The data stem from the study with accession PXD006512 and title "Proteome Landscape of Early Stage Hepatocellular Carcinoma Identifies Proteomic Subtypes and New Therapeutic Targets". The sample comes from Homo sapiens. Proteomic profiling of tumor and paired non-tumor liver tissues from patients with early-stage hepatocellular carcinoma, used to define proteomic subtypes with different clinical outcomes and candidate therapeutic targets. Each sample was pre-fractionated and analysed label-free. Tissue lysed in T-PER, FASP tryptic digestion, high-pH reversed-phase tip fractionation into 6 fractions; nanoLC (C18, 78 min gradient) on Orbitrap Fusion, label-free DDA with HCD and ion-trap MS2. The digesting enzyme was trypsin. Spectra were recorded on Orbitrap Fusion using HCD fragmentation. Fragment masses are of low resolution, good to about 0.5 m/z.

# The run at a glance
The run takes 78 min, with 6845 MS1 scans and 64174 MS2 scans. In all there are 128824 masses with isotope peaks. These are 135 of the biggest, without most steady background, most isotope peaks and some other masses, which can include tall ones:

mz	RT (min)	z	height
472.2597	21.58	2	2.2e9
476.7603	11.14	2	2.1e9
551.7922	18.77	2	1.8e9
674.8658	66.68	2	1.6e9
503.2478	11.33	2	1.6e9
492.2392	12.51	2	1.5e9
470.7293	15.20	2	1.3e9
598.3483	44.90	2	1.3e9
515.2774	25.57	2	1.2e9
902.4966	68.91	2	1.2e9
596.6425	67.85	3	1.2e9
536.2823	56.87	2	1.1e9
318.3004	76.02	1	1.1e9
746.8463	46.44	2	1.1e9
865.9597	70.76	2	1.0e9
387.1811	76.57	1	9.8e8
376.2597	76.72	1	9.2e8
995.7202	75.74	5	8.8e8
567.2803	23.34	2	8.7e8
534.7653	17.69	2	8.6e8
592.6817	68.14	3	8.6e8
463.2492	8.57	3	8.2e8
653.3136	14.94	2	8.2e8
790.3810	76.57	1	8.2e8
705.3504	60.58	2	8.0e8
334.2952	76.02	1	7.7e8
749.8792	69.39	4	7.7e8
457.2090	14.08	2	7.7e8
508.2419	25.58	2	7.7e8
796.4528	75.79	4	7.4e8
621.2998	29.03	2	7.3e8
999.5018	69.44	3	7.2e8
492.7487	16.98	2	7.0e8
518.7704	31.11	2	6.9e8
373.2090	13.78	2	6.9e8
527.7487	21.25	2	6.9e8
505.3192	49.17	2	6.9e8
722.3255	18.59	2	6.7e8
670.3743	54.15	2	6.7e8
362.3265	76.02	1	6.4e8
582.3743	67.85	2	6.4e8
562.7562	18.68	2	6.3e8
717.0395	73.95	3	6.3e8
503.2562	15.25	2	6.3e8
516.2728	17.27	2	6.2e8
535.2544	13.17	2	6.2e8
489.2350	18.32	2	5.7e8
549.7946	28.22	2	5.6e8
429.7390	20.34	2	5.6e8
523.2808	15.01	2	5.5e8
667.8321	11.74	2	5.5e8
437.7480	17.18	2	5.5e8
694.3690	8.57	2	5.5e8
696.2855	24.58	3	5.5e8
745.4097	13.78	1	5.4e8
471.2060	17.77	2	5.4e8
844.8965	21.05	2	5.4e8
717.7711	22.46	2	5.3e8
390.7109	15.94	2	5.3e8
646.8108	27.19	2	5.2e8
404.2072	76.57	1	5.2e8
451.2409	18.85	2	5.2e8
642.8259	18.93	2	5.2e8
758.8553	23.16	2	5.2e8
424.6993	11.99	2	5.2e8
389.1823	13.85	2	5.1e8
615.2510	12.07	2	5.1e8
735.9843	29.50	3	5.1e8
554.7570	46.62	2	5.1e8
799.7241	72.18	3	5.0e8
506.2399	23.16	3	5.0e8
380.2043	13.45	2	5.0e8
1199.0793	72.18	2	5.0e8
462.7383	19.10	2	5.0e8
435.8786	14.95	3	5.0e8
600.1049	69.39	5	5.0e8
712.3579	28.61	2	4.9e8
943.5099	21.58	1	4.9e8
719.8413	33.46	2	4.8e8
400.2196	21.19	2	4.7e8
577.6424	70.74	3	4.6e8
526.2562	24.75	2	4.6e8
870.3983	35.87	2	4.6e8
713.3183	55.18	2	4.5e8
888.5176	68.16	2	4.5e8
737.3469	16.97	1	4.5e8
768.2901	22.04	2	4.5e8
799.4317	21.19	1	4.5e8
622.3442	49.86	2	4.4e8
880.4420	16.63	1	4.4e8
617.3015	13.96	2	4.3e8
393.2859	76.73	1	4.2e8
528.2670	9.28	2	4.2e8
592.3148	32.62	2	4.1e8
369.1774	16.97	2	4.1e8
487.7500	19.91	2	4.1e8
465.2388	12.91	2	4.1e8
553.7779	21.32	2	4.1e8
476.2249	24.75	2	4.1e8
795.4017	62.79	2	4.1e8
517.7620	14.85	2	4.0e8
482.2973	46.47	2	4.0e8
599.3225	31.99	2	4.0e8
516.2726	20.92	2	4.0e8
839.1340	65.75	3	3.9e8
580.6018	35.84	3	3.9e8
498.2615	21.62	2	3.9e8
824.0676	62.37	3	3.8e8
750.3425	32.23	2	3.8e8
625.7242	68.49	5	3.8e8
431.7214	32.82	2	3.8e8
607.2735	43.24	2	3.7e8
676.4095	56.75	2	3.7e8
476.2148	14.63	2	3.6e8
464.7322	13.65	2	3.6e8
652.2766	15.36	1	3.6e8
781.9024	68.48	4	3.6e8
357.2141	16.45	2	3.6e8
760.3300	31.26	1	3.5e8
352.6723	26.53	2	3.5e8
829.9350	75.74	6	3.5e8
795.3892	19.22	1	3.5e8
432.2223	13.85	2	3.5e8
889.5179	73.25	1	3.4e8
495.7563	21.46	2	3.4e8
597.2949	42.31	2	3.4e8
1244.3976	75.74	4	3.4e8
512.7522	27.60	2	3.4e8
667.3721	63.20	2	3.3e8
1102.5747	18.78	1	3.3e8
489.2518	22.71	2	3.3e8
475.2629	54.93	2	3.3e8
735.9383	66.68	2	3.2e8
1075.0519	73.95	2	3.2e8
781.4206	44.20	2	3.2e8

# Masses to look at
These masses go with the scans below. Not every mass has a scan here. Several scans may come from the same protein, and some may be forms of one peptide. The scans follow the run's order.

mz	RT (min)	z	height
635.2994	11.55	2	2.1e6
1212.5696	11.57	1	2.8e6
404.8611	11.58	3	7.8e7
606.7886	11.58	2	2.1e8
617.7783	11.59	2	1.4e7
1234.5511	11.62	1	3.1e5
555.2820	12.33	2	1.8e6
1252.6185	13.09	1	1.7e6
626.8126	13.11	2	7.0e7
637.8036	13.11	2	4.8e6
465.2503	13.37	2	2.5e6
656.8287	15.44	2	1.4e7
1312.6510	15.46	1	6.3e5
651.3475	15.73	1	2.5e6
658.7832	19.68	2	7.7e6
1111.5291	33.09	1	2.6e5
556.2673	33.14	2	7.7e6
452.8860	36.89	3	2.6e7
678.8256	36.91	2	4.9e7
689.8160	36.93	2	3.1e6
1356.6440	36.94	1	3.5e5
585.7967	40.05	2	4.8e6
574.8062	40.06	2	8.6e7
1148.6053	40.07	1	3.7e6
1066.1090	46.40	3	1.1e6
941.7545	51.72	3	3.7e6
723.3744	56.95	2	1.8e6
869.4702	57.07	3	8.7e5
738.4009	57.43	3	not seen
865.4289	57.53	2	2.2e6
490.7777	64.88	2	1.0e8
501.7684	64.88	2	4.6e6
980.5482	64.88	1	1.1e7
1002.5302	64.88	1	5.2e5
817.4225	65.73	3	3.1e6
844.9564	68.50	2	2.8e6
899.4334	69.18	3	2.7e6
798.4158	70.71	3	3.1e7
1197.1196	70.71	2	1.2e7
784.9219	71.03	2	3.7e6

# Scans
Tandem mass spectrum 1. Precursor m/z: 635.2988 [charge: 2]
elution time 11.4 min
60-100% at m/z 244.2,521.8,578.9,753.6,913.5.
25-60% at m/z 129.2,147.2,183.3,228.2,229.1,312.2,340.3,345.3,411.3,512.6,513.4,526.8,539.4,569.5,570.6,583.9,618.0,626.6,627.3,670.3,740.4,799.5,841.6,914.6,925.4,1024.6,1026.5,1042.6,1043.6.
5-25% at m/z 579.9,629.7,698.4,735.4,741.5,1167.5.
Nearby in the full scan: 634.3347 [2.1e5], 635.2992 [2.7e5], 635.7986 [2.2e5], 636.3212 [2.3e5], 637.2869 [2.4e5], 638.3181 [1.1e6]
Fragment ions: y1-H2O = 129.2, y1 = 147.2, b2 = 228.2, y2 = 244.2, b3-NH3 = 340.3, y3 = 345.3, y8^2 = 521.8, y4 = 539.4, y9^2 = 578.9, parent-H2O^2 = 626.6, y6-H2O = 735.4, y6 = 753.6, y7 = 913.5, y7 isotope = 914.6, b7 = 925.4, b8 = 1026.5, y8 = 1042.6, y8 isotope = 1043.6
Match: LNEC[Carbamidomethyl]VDH[Carbamidomethyl]TPK - 75% / another sequence or form - 25%
Protein: Glutathione S-transferase omega-1 (GSTO1, P78417), if the peptide is right

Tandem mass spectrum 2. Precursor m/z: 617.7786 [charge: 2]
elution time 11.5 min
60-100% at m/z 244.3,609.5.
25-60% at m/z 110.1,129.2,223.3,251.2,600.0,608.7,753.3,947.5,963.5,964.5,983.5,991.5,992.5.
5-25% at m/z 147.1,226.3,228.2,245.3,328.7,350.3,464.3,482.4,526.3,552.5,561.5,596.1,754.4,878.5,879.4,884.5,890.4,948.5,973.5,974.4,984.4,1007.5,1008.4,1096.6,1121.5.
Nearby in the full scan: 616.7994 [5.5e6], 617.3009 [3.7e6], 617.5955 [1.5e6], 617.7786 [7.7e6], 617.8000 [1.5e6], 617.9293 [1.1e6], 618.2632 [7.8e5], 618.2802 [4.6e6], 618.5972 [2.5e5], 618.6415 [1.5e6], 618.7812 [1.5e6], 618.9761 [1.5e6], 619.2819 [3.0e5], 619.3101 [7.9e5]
Fragment ions: immonium H = 110.1, y1-H2O = 129.2, y1 = 147.1, y2-H2O = 226.3, b2 = 228.2, y2 = 244.3, y4-H2O = 464.3, y4 = 482.4, y9^2 = 561.5, parent-H2O^2 = 608.7, b6 = 753.3, b6 isotope = 754.4, y7 = 878.5, y7 isotope = 879.4, b7 = 890.4, a8 = 963.5, b8-H2O = 973.5, b8 = 991.5, b8 isotope = 992.5, y8 = 1007.5, y8 isotope = 1008.4, y9 = 1121.5
Match: LNEC[Carbamidomethyl]VDHTPK and a sodium ion in place of a proton (+21.982 Da), position not fixed by the fragments - 90%
Protein: Glutathione S-transferase omega-1 (GSTO1, P78417)

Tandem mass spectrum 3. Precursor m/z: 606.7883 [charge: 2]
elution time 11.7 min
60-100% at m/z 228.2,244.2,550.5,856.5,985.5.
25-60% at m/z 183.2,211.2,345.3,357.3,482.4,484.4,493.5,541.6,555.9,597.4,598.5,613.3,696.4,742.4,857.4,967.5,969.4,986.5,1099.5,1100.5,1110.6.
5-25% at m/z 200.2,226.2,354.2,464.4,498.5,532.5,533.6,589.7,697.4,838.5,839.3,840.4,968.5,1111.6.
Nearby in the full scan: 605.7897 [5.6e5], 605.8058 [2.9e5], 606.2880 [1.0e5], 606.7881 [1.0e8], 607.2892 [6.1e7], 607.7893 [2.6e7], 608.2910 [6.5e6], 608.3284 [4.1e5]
Relative to scan 2, this peptide measures about 21.98 Da lighter. The peaks in common include that scan's b2, y2 and y4. Shifted by that mass, divided by the ion's charge: that scan's b8 to 969.4, y7 to 856.5, y8 to 985.5, y9 to 1099.5, y9^2 to 550.5.
Fragment ions: a2 = 200.2, b2-NH3 = 211.2, y2-H2O = 226.2, b2 = 228.2, y2 = 244.2, y3 = 345.3, b3 = 357.3, y4-H2O = 464.4, y4 = 482.4, y8^2 = 493.5, y9^2 = 550.5, y5 = 597.4, y6 = 696.4, y6 isotope = 697.4, y7-H2O = 838.5, y7 = 856.5, y7 isotope = 857.4, b8 = 969.4, y8 = 985.5, y8 isotope = 986.5, y9 = 1099.5, y9 isotope = 1100.5
Match: LNEC[Carbamidomethyl]VDHTPK - 99%
Protein: Glutathione S-transferase omega-1 (GSTO1, P78417)

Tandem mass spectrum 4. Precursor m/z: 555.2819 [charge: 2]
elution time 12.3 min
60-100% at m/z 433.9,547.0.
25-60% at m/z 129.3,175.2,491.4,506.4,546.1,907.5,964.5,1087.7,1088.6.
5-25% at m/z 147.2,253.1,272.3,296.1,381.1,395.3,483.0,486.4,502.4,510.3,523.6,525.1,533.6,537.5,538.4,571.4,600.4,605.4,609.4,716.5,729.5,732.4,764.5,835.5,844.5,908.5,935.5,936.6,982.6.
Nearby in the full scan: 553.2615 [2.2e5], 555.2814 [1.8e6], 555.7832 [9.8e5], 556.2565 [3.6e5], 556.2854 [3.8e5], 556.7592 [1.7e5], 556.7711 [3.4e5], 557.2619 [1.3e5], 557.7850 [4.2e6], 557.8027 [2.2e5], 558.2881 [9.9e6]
Fragment ions: y1 = 175.2, b3 = 381.1, y8^2 = 491.4, b4 = 510.3, parent-H2O^2 = 546.1, y5 = 600.4, b5 = 609.4, y6 = 729.5, y7 = 844.5, a8 = 907.5, b8 = 935.5, b8 isotope = 936.6, y8-NH3 = 964.5
Match: KDDEVQVVR with a sodium ion in place of a proton (+21.982 Da) (unlocalised) - 90%
Protein: Ribosomal protein uL24-like (RPL26L1, Q9UNX3) (or a close relative)

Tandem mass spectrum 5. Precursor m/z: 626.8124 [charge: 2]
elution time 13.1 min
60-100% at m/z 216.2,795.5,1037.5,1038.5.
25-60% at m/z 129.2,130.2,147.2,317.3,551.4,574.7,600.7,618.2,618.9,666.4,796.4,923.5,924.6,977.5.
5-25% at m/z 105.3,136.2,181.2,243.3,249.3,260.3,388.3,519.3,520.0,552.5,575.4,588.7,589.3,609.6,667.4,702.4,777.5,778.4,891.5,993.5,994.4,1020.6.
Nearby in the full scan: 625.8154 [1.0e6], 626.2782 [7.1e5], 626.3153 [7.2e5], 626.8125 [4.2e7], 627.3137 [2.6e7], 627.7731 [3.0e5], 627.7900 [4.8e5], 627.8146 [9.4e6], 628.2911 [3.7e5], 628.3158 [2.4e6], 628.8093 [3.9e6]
Fragment ions: y1-H2O = 129.2, immonium Y = 136.2, y1 = 147.2, b2 = 216.2, y2-NH3 = 243.3, y2 = 260.3, y3 = 317.3, y4 = 388.3, y9^2 = 519.3, y5 = 551.4, y5 isotope = 552.5, parent-H2O^2 = 618.2, y6 = 666.4, y6 isotope = 667.4, b6 = 702.4, y7-H2O = 777.5, y7-NH3 = 778.4, y7 = 795.5, y7 isotope = 796.4, y8 = 923.5, y8 isotope = 924.6, b9 = 993.5, b9 isotope = 994.4, y9-NH3 = 1020.6, y9 = 1037.5, y9 isotope = 1038.5
Match: SQNKEDYAGLK - 99%
Protein: Glutathione S-transferase omega-1 (GSTO1, P78417)

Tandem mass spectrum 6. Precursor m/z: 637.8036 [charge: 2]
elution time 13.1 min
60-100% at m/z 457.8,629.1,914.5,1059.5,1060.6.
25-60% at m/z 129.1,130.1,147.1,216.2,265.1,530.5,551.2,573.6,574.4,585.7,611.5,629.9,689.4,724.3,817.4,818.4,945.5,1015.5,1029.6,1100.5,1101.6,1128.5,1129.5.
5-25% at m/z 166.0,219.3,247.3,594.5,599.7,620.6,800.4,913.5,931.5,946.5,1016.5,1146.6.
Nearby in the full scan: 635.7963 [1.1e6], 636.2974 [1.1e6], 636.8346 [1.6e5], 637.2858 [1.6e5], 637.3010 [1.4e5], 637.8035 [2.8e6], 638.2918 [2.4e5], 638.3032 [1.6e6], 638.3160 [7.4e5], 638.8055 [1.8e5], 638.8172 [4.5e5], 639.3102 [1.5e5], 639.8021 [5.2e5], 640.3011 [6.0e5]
Against scan 5, this peptide measures about 21.98 Da heavier. Shared peaks include that scan's b2, y1 and y5. Moved by the same mass: that scan's b6 to 724.3, b9 to 1015.5, y7 to 817.4, y8 to 945.5, y9 to 1059.5.
Fragment ions: y1-H2O = 129.1, y1 = 147.1, b2 = 216.2, y9^2 = 530.5, y5 = 551.2, y10^2 = 594.5, parent-H2O^2 = 629.1, b6 = 724.3, y7-NH3 = 800.4, y7 = 817.4, y7 isotope = 818.4, y8 = 945.5, y8 isotope = 946.5, b9 = 1015.5, b9 isotope = 1016.5, y9 = 1059.5, y9 isotope = 1060.6, b10 = 1128.5
Match: SQNKEDYAGLK, carrying a sodium ion in place of a proton (+21.982 Da) at an undetermined site - 90%
Protein: Glutathione S-transferase omega-1 (GSTO1, P78417)

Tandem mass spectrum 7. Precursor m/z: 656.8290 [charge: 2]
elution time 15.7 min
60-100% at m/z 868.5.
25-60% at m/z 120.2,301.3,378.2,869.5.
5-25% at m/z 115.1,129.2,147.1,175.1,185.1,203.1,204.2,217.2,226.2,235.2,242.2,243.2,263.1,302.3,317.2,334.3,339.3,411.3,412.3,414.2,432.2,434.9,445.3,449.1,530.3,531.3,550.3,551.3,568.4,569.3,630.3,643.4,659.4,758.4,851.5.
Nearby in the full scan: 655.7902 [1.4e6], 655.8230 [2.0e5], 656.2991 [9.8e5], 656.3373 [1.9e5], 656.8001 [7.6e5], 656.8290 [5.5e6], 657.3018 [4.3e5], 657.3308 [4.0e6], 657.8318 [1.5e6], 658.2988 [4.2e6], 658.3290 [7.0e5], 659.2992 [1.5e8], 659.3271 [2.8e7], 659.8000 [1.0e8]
Fragment ions: y1-H2O = 129.2, y1 = 147.1, a2 = 175.1, b2-H2O = 185.1, b2 = 203.1, y2 = 204.2, b3-H2O = 242.2, y3 = 301.3, b4 = 317.2, y4-H2O = 411.3, y4-NH3 = 412.3, y8^2 = 434.9, b5 = 445.3, y5 = 530.3, y6 = 643.4, y8-NH3 = 851.5, y8 = 868.5, y8 isotope = 869.5
Match: DSGGQPQLTQPGK - 99%
Protein: Protein NDRG2 (NDRG2, Q9UN36)

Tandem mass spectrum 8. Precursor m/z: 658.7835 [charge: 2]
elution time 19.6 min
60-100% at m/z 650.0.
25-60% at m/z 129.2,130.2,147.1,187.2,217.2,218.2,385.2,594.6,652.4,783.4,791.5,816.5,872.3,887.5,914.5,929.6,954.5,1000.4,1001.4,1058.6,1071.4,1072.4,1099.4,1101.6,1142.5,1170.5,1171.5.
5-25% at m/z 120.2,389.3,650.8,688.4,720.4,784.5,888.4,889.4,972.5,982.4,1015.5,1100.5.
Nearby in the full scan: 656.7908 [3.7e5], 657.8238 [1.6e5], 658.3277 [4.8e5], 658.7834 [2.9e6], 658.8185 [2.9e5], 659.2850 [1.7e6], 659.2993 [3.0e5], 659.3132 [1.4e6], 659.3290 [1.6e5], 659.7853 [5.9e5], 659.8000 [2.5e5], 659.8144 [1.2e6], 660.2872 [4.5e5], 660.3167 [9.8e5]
Fragment ions: -
Match: not identified

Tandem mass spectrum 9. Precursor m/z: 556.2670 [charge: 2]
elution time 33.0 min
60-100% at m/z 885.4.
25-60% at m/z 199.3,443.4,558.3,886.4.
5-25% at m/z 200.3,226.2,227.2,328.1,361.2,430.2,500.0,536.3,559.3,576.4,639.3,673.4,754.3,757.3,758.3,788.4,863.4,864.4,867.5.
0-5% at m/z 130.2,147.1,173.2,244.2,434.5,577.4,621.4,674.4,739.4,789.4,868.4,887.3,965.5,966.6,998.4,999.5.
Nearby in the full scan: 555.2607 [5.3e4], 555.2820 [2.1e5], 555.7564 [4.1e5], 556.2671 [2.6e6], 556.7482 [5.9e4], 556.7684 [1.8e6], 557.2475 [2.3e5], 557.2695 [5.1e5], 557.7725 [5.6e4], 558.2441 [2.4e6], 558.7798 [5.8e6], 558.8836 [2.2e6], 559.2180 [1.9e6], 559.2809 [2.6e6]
Fragment ions: y1-NH3 = 130.2, y1 = 147.1, a2 = 199.3, b2 = 227.2, y7^2 = 443.4, y8^2 = 500.0, y4 = 536.3, b5-H2O = 558.3, b5-H2O isotope = 559.3, b5 = 576.4, b5 isotope = 577.4, b6 = 673.4, b6 isotope = 674.4, y6 = 788.4, y6 isotope = 789.4, y7-H2O = 867.5, y7 = 885.4, y7 isotope = 886.4, b8 = 965.5, y8 = 998.4
Match: LLPDDPYEK and a sodium ion in place of a proton (+21.982 Da), position not fixed by the fragments - 90%
Protein: Glutathione S-transferase omega-1 (GSTO1, P78417)

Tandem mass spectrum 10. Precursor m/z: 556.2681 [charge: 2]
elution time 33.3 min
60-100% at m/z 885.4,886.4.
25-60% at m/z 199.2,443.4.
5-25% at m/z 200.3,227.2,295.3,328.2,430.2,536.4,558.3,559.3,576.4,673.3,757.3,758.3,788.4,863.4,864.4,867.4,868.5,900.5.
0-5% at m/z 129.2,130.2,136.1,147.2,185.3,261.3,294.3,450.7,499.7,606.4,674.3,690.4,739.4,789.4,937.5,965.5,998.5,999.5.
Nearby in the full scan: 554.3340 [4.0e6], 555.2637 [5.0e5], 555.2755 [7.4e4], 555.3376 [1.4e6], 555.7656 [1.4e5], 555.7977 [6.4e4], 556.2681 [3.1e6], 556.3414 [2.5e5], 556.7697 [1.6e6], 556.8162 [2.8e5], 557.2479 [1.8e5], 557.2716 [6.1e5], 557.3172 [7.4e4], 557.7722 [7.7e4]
Same precursor as scan 9 and at about the same time. Shared peaks include that scan's b8, y1, y4, y6, y7, y7^2, y8 and y8^2.
Fragment ions: y1-H2O = 129.2, immonium Y = 136.1, y1 = 147.2, a2 = 199.2, b2 = 227.2, y7^2 = 443.4, y8^2 = 499.7, y4 = 536.4, b5-H2O = 558.3, b5-H2O isotope = 559.3, b5 = 576.4, b6 = 673.3, b6 isotope = 674.3, y6 = 788.4, y6 isotope = 789.4, y7-H2O = 867.4, y7 = 885.4, y7 isotope = 886.4, a8 = 937.5, b8 = 965.5, y8 = 998.5, y8 isotope = 999.5
Match: LLPDDPYEK plus a sodium ion in place of a proton (+21.982 Da), site not determined - 90%
Protein: Glutathione S-transferase omega-1 (GSTO1, P78417)

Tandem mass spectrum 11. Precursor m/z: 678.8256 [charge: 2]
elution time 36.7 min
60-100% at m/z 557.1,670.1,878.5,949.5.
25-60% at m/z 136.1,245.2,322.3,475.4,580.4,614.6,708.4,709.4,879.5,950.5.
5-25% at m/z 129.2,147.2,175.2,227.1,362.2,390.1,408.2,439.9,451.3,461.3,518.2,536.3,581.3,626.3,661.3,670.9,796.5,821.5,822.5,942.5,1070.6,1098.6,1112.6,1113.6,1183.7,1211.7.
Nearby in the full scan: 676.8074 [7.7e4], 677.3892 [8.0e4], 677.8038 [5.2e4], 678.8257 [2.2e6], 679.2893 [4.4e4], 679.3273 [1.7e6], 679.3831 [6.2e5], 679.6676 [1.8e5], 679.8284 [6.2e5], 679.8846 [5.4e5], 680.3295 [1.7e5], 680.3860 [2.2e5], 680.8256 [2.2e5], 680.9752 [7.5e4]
Fragment ions: immonium Y = 136.1, y1 = 175.2, b2-H2O = 227.1, b2 = 245.2, y2 = 322.3, b3-H2O = 390.1, b3 = 408.2, y7^2 = 439.9, y3 = 451.3, b4-H2O = 461.3, y8^2 = 475.4, b5-H2O = 518.2, b5 = 536.3, y9^2 = 557.1, y4 = 580.4, y4 isotope = 581.3, y10^2 = 614.6, parent-H2O^2 = 670.1, y5 = 708.4, y5 isotope = 709.4, y6 = 821.5, y6 isotope = 822.5, y7 = 878.5, y7 isotope = 879.5, y8 = 949.5, y8 isotope = 950.5, y9 = 1112.6, y9 isotope = 1113.6
Match: EDYAGLKEEFR - 99%
Protein: Glutathione S-transferase omega-1 (GSTO1, P78417)

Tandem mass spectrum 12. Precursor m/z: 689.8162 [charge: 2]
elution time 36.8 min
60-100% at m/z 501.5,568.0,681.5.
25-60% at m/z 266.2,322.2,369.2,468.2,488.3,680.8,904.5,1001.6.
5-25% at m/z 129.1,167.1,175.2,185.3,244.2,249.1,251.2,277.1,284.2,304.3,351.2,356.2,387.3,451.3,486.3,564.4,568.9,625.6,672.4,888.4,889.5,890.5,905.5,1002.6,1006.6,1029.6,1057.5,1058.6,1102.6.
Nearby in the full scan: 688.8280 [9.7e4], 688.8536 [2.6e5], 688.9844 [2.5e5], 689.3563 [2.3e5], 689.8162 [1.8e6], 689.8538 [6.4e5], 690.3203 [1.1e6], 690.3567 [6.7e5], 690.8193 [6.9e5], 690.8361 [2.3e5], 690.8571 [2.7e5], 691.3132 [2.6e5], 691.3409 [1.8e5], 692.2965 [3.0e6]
Fragment ions: -
Match: unknown

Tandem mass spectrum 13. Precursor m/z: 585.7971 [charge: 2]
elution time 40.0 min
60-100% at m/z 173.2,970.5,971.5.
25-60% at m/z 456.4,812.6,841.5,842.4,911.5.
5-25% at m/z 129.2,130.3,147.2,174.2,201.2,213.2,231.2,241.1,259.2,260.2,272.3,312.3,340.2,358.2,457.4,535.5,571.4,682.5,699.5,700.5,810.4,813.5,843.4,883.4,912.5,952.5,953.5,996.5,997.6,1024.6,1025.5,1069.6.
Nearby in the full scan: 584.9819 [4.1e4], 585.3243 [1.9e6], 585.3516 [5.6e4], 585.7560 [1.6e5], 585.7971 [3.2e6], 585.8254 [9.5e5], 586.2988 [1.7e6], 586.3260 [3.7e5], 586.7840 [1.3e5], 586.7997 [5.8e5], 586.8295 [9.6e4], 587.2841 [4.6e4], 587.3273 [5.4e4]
Fragment ions: y1-H2O = 129.2, y1 = 147.2, a2 = 173.2, b2 = 201.2, y2 = 260.2, b3-H2O or y5-H2O^2 = 312.3, y9^2 = 535.5, b7 = 810.4, y7 = 841.5, b8 = 911.5, b8 isotope = 912.5, y8-H2O = 952.5, y8 = 970.5, y8 isotope = 971.5, a9 = 996.5, b9 = 1024.6, b9 isotope = 1025.5, y9 = 1069.6
Match: TVESLEETLK plus a sodium ion in place of a proton (+21.982 Da), site not determined - 90%
Protein: Prostaglandin reductase 1 (PTGR1, Q14914)

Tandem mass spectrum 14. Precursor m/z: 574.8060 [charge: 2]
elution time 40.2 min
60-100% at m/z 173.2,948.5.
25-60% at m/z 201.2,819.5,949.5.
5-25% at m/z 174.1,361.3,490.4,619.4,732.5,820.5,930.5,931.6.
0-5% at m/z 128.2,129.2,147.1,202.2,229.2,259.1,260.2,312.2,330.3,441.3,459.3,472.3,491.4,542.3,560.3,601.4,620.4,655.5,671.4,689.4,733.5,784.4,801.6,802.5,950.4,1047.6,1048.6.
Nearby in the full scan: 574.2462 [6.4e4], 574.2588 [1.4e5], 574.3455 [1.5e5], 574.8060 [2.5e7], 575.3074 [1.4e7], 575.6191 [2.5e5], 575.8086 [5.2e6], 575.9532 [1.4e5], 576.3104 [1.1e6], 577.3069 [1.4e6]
Relative to scan 13, the neutral mass is about 21.98 Da lighter. Shared peaks include scan 13's b2, y1 and y2. Moved by the same mass: scan 13's y7 to 819.5, y8 to 948.5, y9 to 1047.6.
Fragment ions: y1-H2O = 129.2, y1 = 147.1, a2 = 173.2, b2 = 201.2, y2 = 260.2, b3-H2O = 312.2, b3 = 330.3, y3 = 361.3, y4-H2O = 472.3, y4 = 490.4, y4 isotope = 491.4, y5-H2O = 601.4, y5 = 619.4, y5 isotope = 620.4, y6 = 732.5, y6 isotope = 733.5, y7-H2O = 801.6, y7 = 819.5, y7 isotope = 820.5, y8-H2O = 930.5, y8-H2O isotope = 931.6, y8 = 948.5, y8 isotope = 949.5, y9 = 1047.6
Match: TVESLEETLK - 99%
Protein: Prostaglandin reductase 1 (PTGR1, Q14914)

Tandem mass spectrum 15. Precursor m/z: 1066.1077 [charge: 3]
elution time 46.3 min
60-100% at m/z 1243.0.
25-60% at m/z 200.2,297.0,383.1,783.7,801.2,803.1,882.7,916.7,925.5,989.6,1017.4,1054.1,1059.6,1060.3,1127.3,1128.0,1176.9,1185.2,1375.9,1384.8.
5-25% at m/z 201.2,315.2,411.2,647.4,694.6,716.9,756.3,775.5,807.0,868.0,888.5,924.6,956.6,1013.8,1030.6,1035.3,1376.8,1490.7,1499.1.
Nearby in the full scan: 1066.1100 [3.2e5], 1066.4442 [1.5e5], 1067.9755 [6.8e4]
Fragment ions: b2 = 200.2, b3-H2O = 297.0, b3 = 315.2, b4-NH3 = 411.2, y5 = 647.4, y14^2 = 868.0, y15^2 = 925.5, y16^2 = 989.6, b18-H2O^2 or y26-H2O^3 = 1017.4, y17^2 = 1054.1, parent-H2O^3 = 1060.3, y18^2 = 1128.0, y19-NH3^2 or y19-H2O^2 = 1176.9, y19^2 = 1185.2, y20^2 = 1243.0, y23^2 = 1384.8, y12 = 1490.7, y25^2 = 1499.1
Match: QADIGNLDDFEEDN[Deamidated]EDDDENRVNQEEK - 35% / QADIGNLDDFEEDNEDDDEN[Deamidated]RVNQEEK - 30% / QADIGNLDDFEEDNEDDDENRVNQEEK picked at isotope +1 - 15% / QADIGNLDDFEEDNEDDDENRVN[Deamidated]QEEK - 5%
Protein: EH domain-binding protein 1 (EHBP1, Q8NDI1)

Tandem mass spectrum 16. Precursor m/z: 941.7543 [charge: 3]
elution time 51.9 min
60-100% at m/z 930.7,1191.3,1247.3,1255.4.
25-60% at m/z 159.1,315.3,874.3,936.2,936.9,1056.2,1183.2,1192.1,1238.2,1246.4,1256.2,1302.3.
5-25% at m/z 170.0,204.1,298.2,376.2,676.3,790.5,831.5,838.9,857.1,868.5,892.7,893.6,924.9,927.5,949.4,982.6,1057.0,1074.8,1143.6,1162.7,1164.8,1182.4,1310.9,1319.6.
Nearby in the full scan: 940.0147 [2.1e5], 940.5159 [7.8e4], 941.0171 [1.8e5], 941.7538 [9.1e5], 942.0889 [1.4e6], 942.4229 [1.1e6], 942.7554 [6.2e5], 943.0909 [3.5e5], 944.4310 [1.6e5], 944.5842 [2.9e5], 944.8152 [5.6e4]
Fragment ions: immonium W = 159.1, b2-NH3 = 298.2, b2 = 315.3, y3 = 376.2, y5 = 676.3, y6 = 790.5, b14^2 = 857.1, b15^2 = 892.7, y7 = 927.5, b16^2 = 949.4, y16^2 = 982.6, y17^2 = 1056.2, b18^2 = 1074.8, y19^2 = 1162.7, y20-H2O^2 or y20-NH3^2 = 1182.4, y20^2 = 1191.3, y21^2 = 1255.4, y22^2 = 1319.6
Match: WQQGNVFSC[Carbamidomethyl]SVMHEALHNHYTQK and a sodium ion in place of a proton (+21.982 Da), position not fixed by the fragments - 90%
Protein: Immunoglobulin gamma-1 heavy chain (P0DOX5) (or a close relative)

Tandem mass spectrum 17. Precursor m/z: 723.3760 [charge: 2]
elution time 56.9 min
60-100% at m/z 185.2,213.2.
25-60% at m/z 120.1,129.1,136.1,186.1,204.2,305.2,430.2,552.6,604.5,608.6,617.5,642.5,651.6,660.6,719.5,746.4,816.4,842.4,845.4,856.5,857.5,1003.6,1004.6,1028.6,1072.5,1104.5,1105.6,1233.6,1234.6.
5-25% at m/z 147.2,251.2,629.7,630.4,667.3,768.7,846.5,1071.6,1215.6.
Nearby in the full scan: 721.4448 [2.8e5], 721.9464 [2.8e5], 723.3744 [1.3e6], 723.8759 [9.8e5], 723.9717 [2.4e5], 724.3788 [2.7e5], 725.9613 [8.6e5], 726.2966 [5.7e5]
Fragment ions: immonium F = 120.1, y1-H2O = 129.1, y1 = 147.2, a2 = 185.2, y2 = 204.2, b2 = 213.2, y3 = 305.2, y5 = 604.5, y10^2 = 617.5, y6 = 719.5, b7 = 842.4, y7 = 856.5, y7 isotope = 857.5, y8 = 1003.6, b8 = 1028.6, y9 = 1104.5, y9 isotope = 1105.6, y10-H2O = 1215.6, y10 = 1233.6, y10 isotope = 1234.6
Match: LVETFHDWITGK - 99%
Protein: Dihydropteridine reductase (QDPR, P09417)

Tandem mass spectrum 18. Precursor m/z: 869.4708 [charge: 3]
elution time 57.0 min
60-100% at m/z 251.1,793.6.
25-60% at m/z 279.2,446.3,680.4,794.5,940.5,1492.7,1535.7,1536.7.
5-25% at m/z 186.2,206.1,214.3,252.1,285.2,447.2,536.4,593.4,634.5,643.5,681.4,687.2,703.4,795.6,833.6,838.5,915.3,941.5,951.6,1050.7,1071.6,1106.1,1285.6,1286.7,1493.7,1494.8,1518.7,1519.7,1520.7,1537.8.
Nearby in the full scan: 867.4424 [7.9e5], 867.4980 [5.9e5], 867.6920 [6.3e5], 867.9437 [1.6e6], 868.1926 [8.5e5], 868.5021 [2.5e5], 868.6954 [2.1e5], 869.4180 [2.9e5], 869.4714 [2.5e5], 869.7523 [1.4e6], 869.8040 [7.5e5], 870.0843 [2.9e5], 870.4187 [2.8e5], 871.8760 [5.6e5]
Fragment ions: a2 or y2-H2O = 186.2, b2 = 214.3, b3 = 285.2, y12-H2O^2 = 634.5, y12^2 = 643.5, b6 = 680.4, b6 isotope = 681.4, y13^2 = 687.2, b8 = 838.5, b9 = 951.6, b10 = 1050.7, y12 = 1285.6
Match: NVALPK[Carbamidomethyl]GTIVLASPGWTTHSISDGK - 35% / another sequence or form - 65%
Protein: Prostaglandin reductase 1 (PTGR1, Q14914), if the peptide is right

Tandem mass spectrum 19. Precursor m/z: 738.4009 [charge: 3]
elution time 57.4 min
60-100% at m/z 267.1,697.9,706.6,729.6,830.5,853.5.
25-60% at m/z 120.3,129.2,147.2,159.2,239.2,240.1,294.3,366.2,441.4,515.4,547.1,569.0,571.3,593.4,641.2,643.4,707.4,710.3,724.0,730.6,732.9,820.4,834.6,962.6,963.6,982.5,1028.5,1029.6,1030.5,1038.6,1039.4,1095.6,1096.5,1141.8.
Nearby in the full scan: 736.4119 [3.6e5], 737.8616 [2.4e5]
Fragment ions: immonium F = 120.3, y1-H2O = 129.2, y1 = 147.2, immonium W = 159.2, a2 = 239.2, b4^2 = 240.1, b2 = 267.1, y2 = 294.3, b3 = 366.2, y3 = 441.4, b5 = 593.4, y9^2 = 641.2, b6 = 706.6, b6 isotope = 707.4, b12^2 = 729.6, parent-H2O^3 = 732.9, b7 = 820.4, y6 = 853.5, y16-H2O^2 = 1029.6, y16^2 = 1038.6, y8 = 1095.6
Match: HEVININLK[Carbamidomethyl]NKPEWFFK - 65% / HEVININLKNK[Carbamidomethyl]PEWFFK - 10% / another sequence or form - 25%
Protein: Glutathione S-transferase omega-1 (GSTO1, P78417), if the peptide is right

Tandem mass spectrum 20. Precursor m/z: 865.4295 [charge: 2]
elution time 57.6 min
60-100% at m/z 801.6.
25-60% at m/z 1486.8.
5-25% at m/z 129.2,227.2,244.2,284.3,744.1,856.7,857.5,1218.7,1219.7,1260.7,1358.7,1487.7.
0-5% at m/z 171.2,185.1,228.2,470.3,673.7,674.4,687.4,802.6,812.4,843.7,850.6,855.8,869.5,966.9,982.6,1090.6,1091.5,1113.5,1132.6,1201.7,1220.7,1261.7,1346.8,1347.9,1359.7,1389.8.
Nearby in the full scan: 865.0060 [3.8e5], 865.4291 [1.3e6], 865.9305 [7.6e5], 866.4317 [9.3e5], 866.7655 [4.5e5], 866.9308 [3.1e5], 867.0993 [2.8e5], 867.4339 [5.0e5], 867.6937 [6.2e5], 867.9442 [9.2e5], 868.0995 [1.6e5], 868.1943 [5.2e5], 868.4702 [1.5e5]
Fragment ions: -
Match: none found

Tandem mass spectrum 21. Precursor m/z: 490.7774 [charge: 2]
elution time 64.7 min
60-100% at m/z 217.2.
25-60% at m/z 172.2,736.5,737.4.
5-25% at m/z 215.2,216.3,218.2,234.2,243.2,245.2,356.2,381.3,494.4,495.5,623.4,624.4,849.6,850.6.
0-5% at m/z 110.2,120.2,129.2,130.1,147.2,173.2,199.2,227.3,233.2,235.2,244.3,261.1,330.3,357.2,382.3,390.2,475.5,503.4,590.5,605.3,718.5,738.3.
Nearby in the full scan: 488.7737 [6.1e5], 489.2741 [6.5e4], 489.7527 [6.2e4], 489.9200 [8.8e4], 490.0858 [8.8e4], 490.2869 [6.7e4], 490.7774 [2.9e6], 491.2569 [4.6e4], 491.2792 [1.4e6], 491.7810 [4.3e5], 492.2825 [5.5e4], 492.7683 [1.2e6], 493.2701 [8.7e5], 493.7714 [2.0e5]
Fragment ions: immonium F = 120.2, y1-H2O = 129.2, y1 = 147.2, a2 = 217.2, b2-H2O = 227.3, y2 = 234.2, b2 = 245.2, a3 = 330.3, y3 = 381.3, y3 isotope = 382.3, y4 = 494.4, y4 isotope = 495.5, y5-H2O = 605.3, y5 = 623.4, y5 isotope = 624.4, y6-H2O = 718.5, y6 = 736.5, y6 isotope = 737.4, y7 = 849.6, y7 isotope = 850.6
Match: MILELFSK - 99%
Protein: Glutathione S-transferase omega-1 (GSTO1, P78417)

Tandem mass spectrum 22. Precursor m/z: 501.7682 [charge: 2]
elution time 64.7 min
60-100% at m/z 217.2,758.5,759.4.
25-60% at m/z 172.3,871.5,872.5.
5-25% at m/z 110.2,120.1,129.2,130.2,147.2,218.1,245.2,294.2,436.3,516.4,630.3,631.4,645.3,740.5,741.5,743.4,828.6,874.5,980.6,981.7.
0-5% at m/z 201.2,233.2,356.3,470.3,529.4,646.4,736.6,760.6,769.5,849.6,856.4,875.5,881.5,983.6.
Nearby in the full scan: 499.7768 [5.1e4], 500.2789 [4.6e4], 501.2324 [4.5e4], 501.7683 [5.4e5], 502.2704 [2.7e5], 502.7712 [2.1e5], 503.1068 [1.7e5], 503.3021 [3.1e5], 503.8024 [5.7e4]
Relative to scan 21, the neutral mass is about 21.98 Da heavier. Recurring here: that scan's b2 and y1. Shifted by that mass: that scan's y5 to 645.3, y6 to 758.5, y7 to 871.5.
Fragment ions: immonium F = 120.1, y1-H2O = 129.2, y1 = 147.2, a2 = 217.2, b2 = 245.2, y7^2 = 436.3, y5 = 645.3, y5 isotope = 646.4, y6-H2O = 740.5, y6 = 758.5, b6 = 769.5, b7 = 856.4, y7 = 871.5, y7 isotope = 872.5
Match: MILELFSK with a sodium ion in place of a proton (+21.982 Da) (unlocalised) - 90%
Protein: Glutathione S-transferase omega-1 (GSTO1, P78417)

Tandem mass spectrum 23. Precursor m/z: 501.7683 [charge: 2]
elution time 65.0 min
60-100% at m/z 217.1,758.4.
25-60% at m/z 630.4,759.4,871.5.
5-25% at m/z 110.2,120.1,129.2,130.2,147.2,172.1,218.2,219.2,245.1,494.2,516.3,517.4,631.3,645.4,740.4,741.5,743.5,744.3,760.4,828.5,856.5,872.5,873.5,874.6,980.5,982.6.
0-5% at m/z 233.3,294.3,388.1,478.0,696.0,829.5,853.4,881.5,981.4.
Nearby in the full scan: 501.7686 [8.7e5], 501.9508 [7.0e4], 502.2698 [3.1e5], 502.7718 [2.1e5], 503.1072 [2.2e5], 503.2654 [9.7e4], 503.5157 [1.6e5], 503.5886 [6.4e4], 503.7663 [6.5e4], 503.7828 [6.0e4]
Same precursor as scan 22 and at about the same time. The peaks in common include that scan's b2, b7, y1, y5, y6 and y7.
Fragment ions: immonium F = 120.1, y1-H2O = 129.2, y1 = 147.2, a2 = 217.1, b2 = 245.1, y5 = 645.4, y6-H2O = 740.4, a6 or y6-NH3 = 741.5, y6 = 758.4, y6 isotope = 759.4, a7 = 828.5, y7-H2O = 853.4, b7 = 856.5, y7 = 871.5, y7 isotope = 872.5
Match: MILELFSK with a sodium ion in place of a proton (+21.982 Da); the site is not settled - 90%
Protein: Glutathione S-transferase omega-1 (GSTO1, P78417)

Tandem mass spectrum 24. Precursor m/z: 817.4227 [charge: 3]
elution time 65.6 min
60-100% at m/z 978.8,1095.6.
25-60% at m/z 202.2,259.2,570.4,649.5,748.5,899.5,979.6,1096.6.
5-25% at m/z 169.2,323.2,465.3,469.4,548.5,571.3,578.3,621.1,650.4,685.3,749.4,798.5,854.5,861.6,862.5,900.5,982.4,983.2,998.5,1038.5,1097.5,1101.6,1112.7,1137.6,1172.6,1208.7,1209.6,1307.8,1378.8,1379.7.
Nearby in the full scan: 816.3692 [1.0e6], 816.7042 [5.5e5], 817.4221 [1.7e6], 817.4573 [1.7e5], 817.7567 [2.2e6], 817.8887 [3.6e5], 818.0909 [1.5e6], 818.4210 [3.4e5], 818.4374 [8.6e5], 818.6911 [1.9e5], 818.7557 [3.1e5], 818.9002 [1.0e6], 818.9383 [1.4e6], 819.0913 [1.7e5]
Fragment ions: -
Match: no reliable match

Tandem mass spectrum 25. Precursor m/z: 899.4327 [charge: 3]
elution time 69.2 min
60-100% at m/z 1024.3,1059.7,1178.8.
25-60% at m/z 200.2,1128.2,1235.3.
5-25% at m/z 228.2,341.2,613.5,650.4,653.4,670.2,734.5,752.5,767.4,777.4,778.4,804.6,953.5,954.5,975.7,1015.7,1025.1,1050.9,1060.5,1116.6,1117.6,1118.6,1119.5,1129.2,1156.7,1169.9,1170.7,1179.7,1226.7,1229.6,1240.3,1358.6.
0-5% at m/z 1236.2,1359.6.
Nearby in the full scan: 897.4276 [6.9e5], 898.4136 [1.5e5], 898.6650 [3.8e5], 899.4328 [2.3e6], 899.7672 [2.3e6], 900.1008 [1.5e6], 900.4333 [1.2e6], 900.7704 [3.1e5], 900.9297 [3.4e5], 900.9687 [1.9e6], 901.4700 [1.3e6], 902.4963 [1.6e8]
Fragment ions: a2 = 200.2, b2 = 228.2, b3 = 341.2, b11^2 = 613.5, b6 = 650.4, y5 = 653.4, b12^2 = 670.2, b13^2 = 734.5, y18^3 = 752.5, y6 = 767.4, y7 = 953.5, y7 isotope = 954.5, y15^2 = 975.7, y16^2 = 1024.3, y17^2 = 1059.7, y8 = 1116.6, y8 isotope = 1117.6, y18^2 = 1128.2, y19^2 = 1178.8, y9 = 1229.6, y20^2 = 1235.3, y10 = 1358.6, y10 isotope = 1359.6
Match: NIITHAPNLDNIELYWNSYNNR with a sodium ion in place of a proton (+21.982 Da) (unlocalised) - 90%
Protein: Protein NDRG2 (NDRG2, Q9UN36)

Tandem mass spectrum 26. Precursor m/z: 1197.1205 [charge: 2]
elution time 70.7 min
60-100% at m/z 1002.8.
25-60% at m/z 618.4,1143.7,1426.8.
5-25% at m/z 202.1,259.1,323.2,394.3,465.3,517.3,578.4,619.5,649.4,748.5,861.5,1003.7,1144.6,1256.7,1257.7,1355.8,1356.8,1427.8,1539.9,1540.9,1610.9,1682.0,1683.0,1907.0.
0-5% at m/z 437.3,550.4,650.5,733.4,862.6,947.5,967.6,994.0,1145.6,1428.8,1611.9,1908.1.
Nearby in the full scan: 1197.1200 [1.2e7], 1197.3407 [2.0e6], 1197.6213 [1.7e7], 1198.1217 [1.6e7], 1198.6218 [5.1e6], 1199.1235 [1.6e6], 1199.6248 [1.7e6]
Fragment ions: b2 = 202.1, b3 = 259.1, y4 = 517.3, y5 = 618.4, y5 isotope = 619.5, y6 = 733.4, y8 = 947.5, b11 = 967.6, y20^2 = 1002.8, y10 = 1143.7, y10 isotope = 1144.6, y11 = 1256.7, y11 isotope = 1257.7, y12 = 1355.8, y12 isotope = 1356.8, y13 = 1426.8, y13 isotope = 1427.8, y14 = 1539.9, y14 isotope = 1540.9, y15 = 1610.9, y15 isotope = 1611.9, y16 = 1682.0, y16 isotope = 1683.0, y19 = 1907.0, y19 isotope = 1908.1
Match: NSGMPPGAAAIAVLPVTLDTPMNR - 99%
Protein: Dihydropteridine reductase (QDPR, P09417)

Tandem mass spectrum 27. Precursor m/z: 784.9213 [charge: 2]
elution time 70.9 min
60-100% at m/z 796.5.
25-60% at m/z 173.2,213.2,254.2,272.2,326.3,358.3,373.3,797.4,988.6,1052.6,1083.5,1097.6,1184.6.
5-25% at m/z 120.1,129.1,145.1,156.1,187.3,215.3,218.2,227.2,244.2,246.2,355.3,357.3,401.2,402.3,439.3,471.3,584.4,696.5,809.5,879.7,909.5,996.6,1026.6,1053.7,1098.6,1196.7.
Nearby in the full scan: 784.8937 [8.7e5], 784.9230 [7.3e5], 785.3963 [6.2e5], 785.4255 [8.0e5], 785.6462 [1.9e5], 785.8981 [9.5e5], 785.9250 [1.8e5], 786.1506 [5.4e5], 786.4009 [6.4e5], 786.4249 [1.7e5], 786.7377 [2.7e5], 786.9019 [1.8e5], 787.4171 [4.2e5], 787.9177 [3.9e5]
Fragment ions: y1 = 156.1, a2 = 187.3, y2 = 213.2, b2 = 215.3, a3 = 244.2, b3-H2O = 254.2, b3 = 272.2, y3 = 326.3, a4 = 357.3, y4 = 439.3, y7 = 796.5, y7 isotope = 797.4, y8 = 909.5, y9 = 996.6, y10 = 1083.5, y11 = 1184.6
Match: LTGLTSSIPEMILGH - 99%
Protein: Protein NDRG2 (NDRG2, Q9UN36)

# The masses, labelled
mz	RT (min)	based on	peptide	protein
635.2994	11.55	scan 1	LNEC[Carbamidomethyl]VDH[Carbamidomethyl]TPK (uncertain)	GSTO1, if the peptide is right
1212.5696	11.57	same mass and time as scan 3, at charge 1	LNEC[Carbamidomethyl]VDHTPK	GSTO1
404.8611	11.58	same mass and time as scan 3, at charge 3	LNEC[Carbamidomethyl]VDHTPK	GSTO1
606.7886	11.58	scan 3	LNEC[Carbamidomethyl]VDHTPK	GSTO1
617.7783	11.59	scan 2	LNEC[Carbamidomethyl]VDHTPK and a sodium ion in place of a proton (+21.982 Da), position not fixed by the fragments	GSTO1
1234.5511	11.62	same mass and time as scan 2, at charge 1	LNEC[Carbamidomethyl]VDHTPK with a sodium ion in place of a proton (+21.982 Da) (unlocalised)	GSTO1
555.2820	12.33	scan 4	KDDEVQVVR + a sodium ion in place of a proton (+21.982 Da) (site open)	RPL26L1 (or a close relative)
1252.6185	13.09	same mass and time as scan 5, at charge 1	SQNKEDYAGLK	GSTO1
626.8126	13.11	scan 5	SQNKEDYAGLK	GSTO1
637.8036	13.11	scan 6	SQNKEDYAGLK and a sodium ion in place of a proton (+21.982 Da), position not fixed by the fragments	GSTO1
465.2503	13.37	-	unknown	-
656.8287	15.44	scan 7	DSGGQPQLTQPGK	NDRG2
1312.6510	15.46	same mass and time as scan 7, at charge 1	DSGGQPQLTQPGK	NDRG2
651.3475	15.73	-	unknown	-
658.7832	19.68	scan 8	unknown	-
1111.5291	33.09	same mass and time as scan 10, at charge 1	LLPDDPYEK + a sodium ion in place of a proton (+21.982 Da) (site open)	GSTO1
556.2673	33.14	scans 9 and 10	LLPDDPYEK plus a sodium ion in place of a proton (+21.982 Da), site not determined	GSTO1
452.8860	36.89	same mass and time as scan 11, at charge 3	EDYAGLKEEFR	GSTO1
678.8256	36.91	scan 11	EDYAGLKEEFR	GSTO1
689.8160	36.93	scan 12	unknown	-
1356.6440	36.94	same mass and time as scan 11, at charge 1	EDYAGLKEEFR	GSTO1
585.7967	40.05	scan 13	TVESLEETLK with a sodium ion in place of a proton (+21.982 Da) (unlocalised)	PTGR1
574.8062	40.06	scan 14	TVESLEETLK	PTGR1
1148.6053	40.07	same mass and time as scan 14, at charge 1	TVESLEETLK	PTGR1
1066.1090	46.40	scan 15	QADIGNLDDFEEDN[Deamidated]EDDDENRVNQEEK (modification uncertain)	EHBP1
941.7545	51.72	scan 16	WQQGNVFSC[Carbamidomethyl]SVMHEALHNHYTQK with a sodium ion in place of a proton (+21.982 Da); the site is not settled	Immunoglobulin gamma-1 heavy chain (P0DOX5) (or a close relative)
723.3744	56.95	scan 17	LVETFHDWITGK	QDPR
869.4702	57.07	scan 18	NVALPK[Carbamidomethyl]GTIVLASPGWTTHSISDGK (only a guess)	PTGR1, if the peptide is right
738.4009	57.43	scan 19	HEVININLK[Carbamidomethyl]NKPEWFFK (uncertain)	GSTO1, if the peptide is right
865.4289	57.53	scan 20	unknown	-
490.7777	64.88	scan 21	MILELFSK	GSTO1
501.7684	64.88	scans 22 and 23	MILELFSK, carrying a sodium ion in place of a proton (+21.982 Da) at an undetermined site	GSTO1
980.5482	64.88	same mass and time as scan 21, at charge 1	MILELFSK	GSTO1
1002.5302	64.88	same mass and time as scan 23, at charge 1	MILELFSK and a sodium ion in place of a proton (+21.982 Da), position not fixed by the fragments	GSTO1
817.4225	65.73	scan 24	unknown	-
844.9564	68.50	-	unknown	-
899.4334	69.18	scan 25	NIITHAPNLDNIELYWNSYNNR plus a sodium ion in place of a proton (+21.982 Da), site not determined	NDRG2
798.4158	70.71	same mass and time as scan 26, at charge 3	NSGMPPGAAAIAVLPVTLDTPMNR	QDPR
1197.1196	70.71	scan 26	NSGMPPGAAAIAVLPVTLDTPMNR	QDPR
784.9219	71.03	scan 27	LTGLTSSIPEMILGH	NDRG2

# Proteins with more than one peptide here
- Scans 2, 3, 5, 6, 9, 10, 11, 21, 22 and 23: 5 peptides of Glutathione S-transferase omega-1 (GSTO1, P78417). These scans cover residues 102-110, 115-122, 133-147 and 189-198 of its 241 residues. Scans 1 and 19 may belong here too.
- Scans 7, 25 and 27: 3 peptides of Protein NDRG2 (NDRG2, Q9UN36). These scans cover residues 186-200, 219-240 and 290-302 of its 371 residues.
- Scans 17 and 26: 2 peptides of Dihydropteridine reductase (QDPR, P09417). These scans cover residues 168-191 and 208-219 of its 244 residues.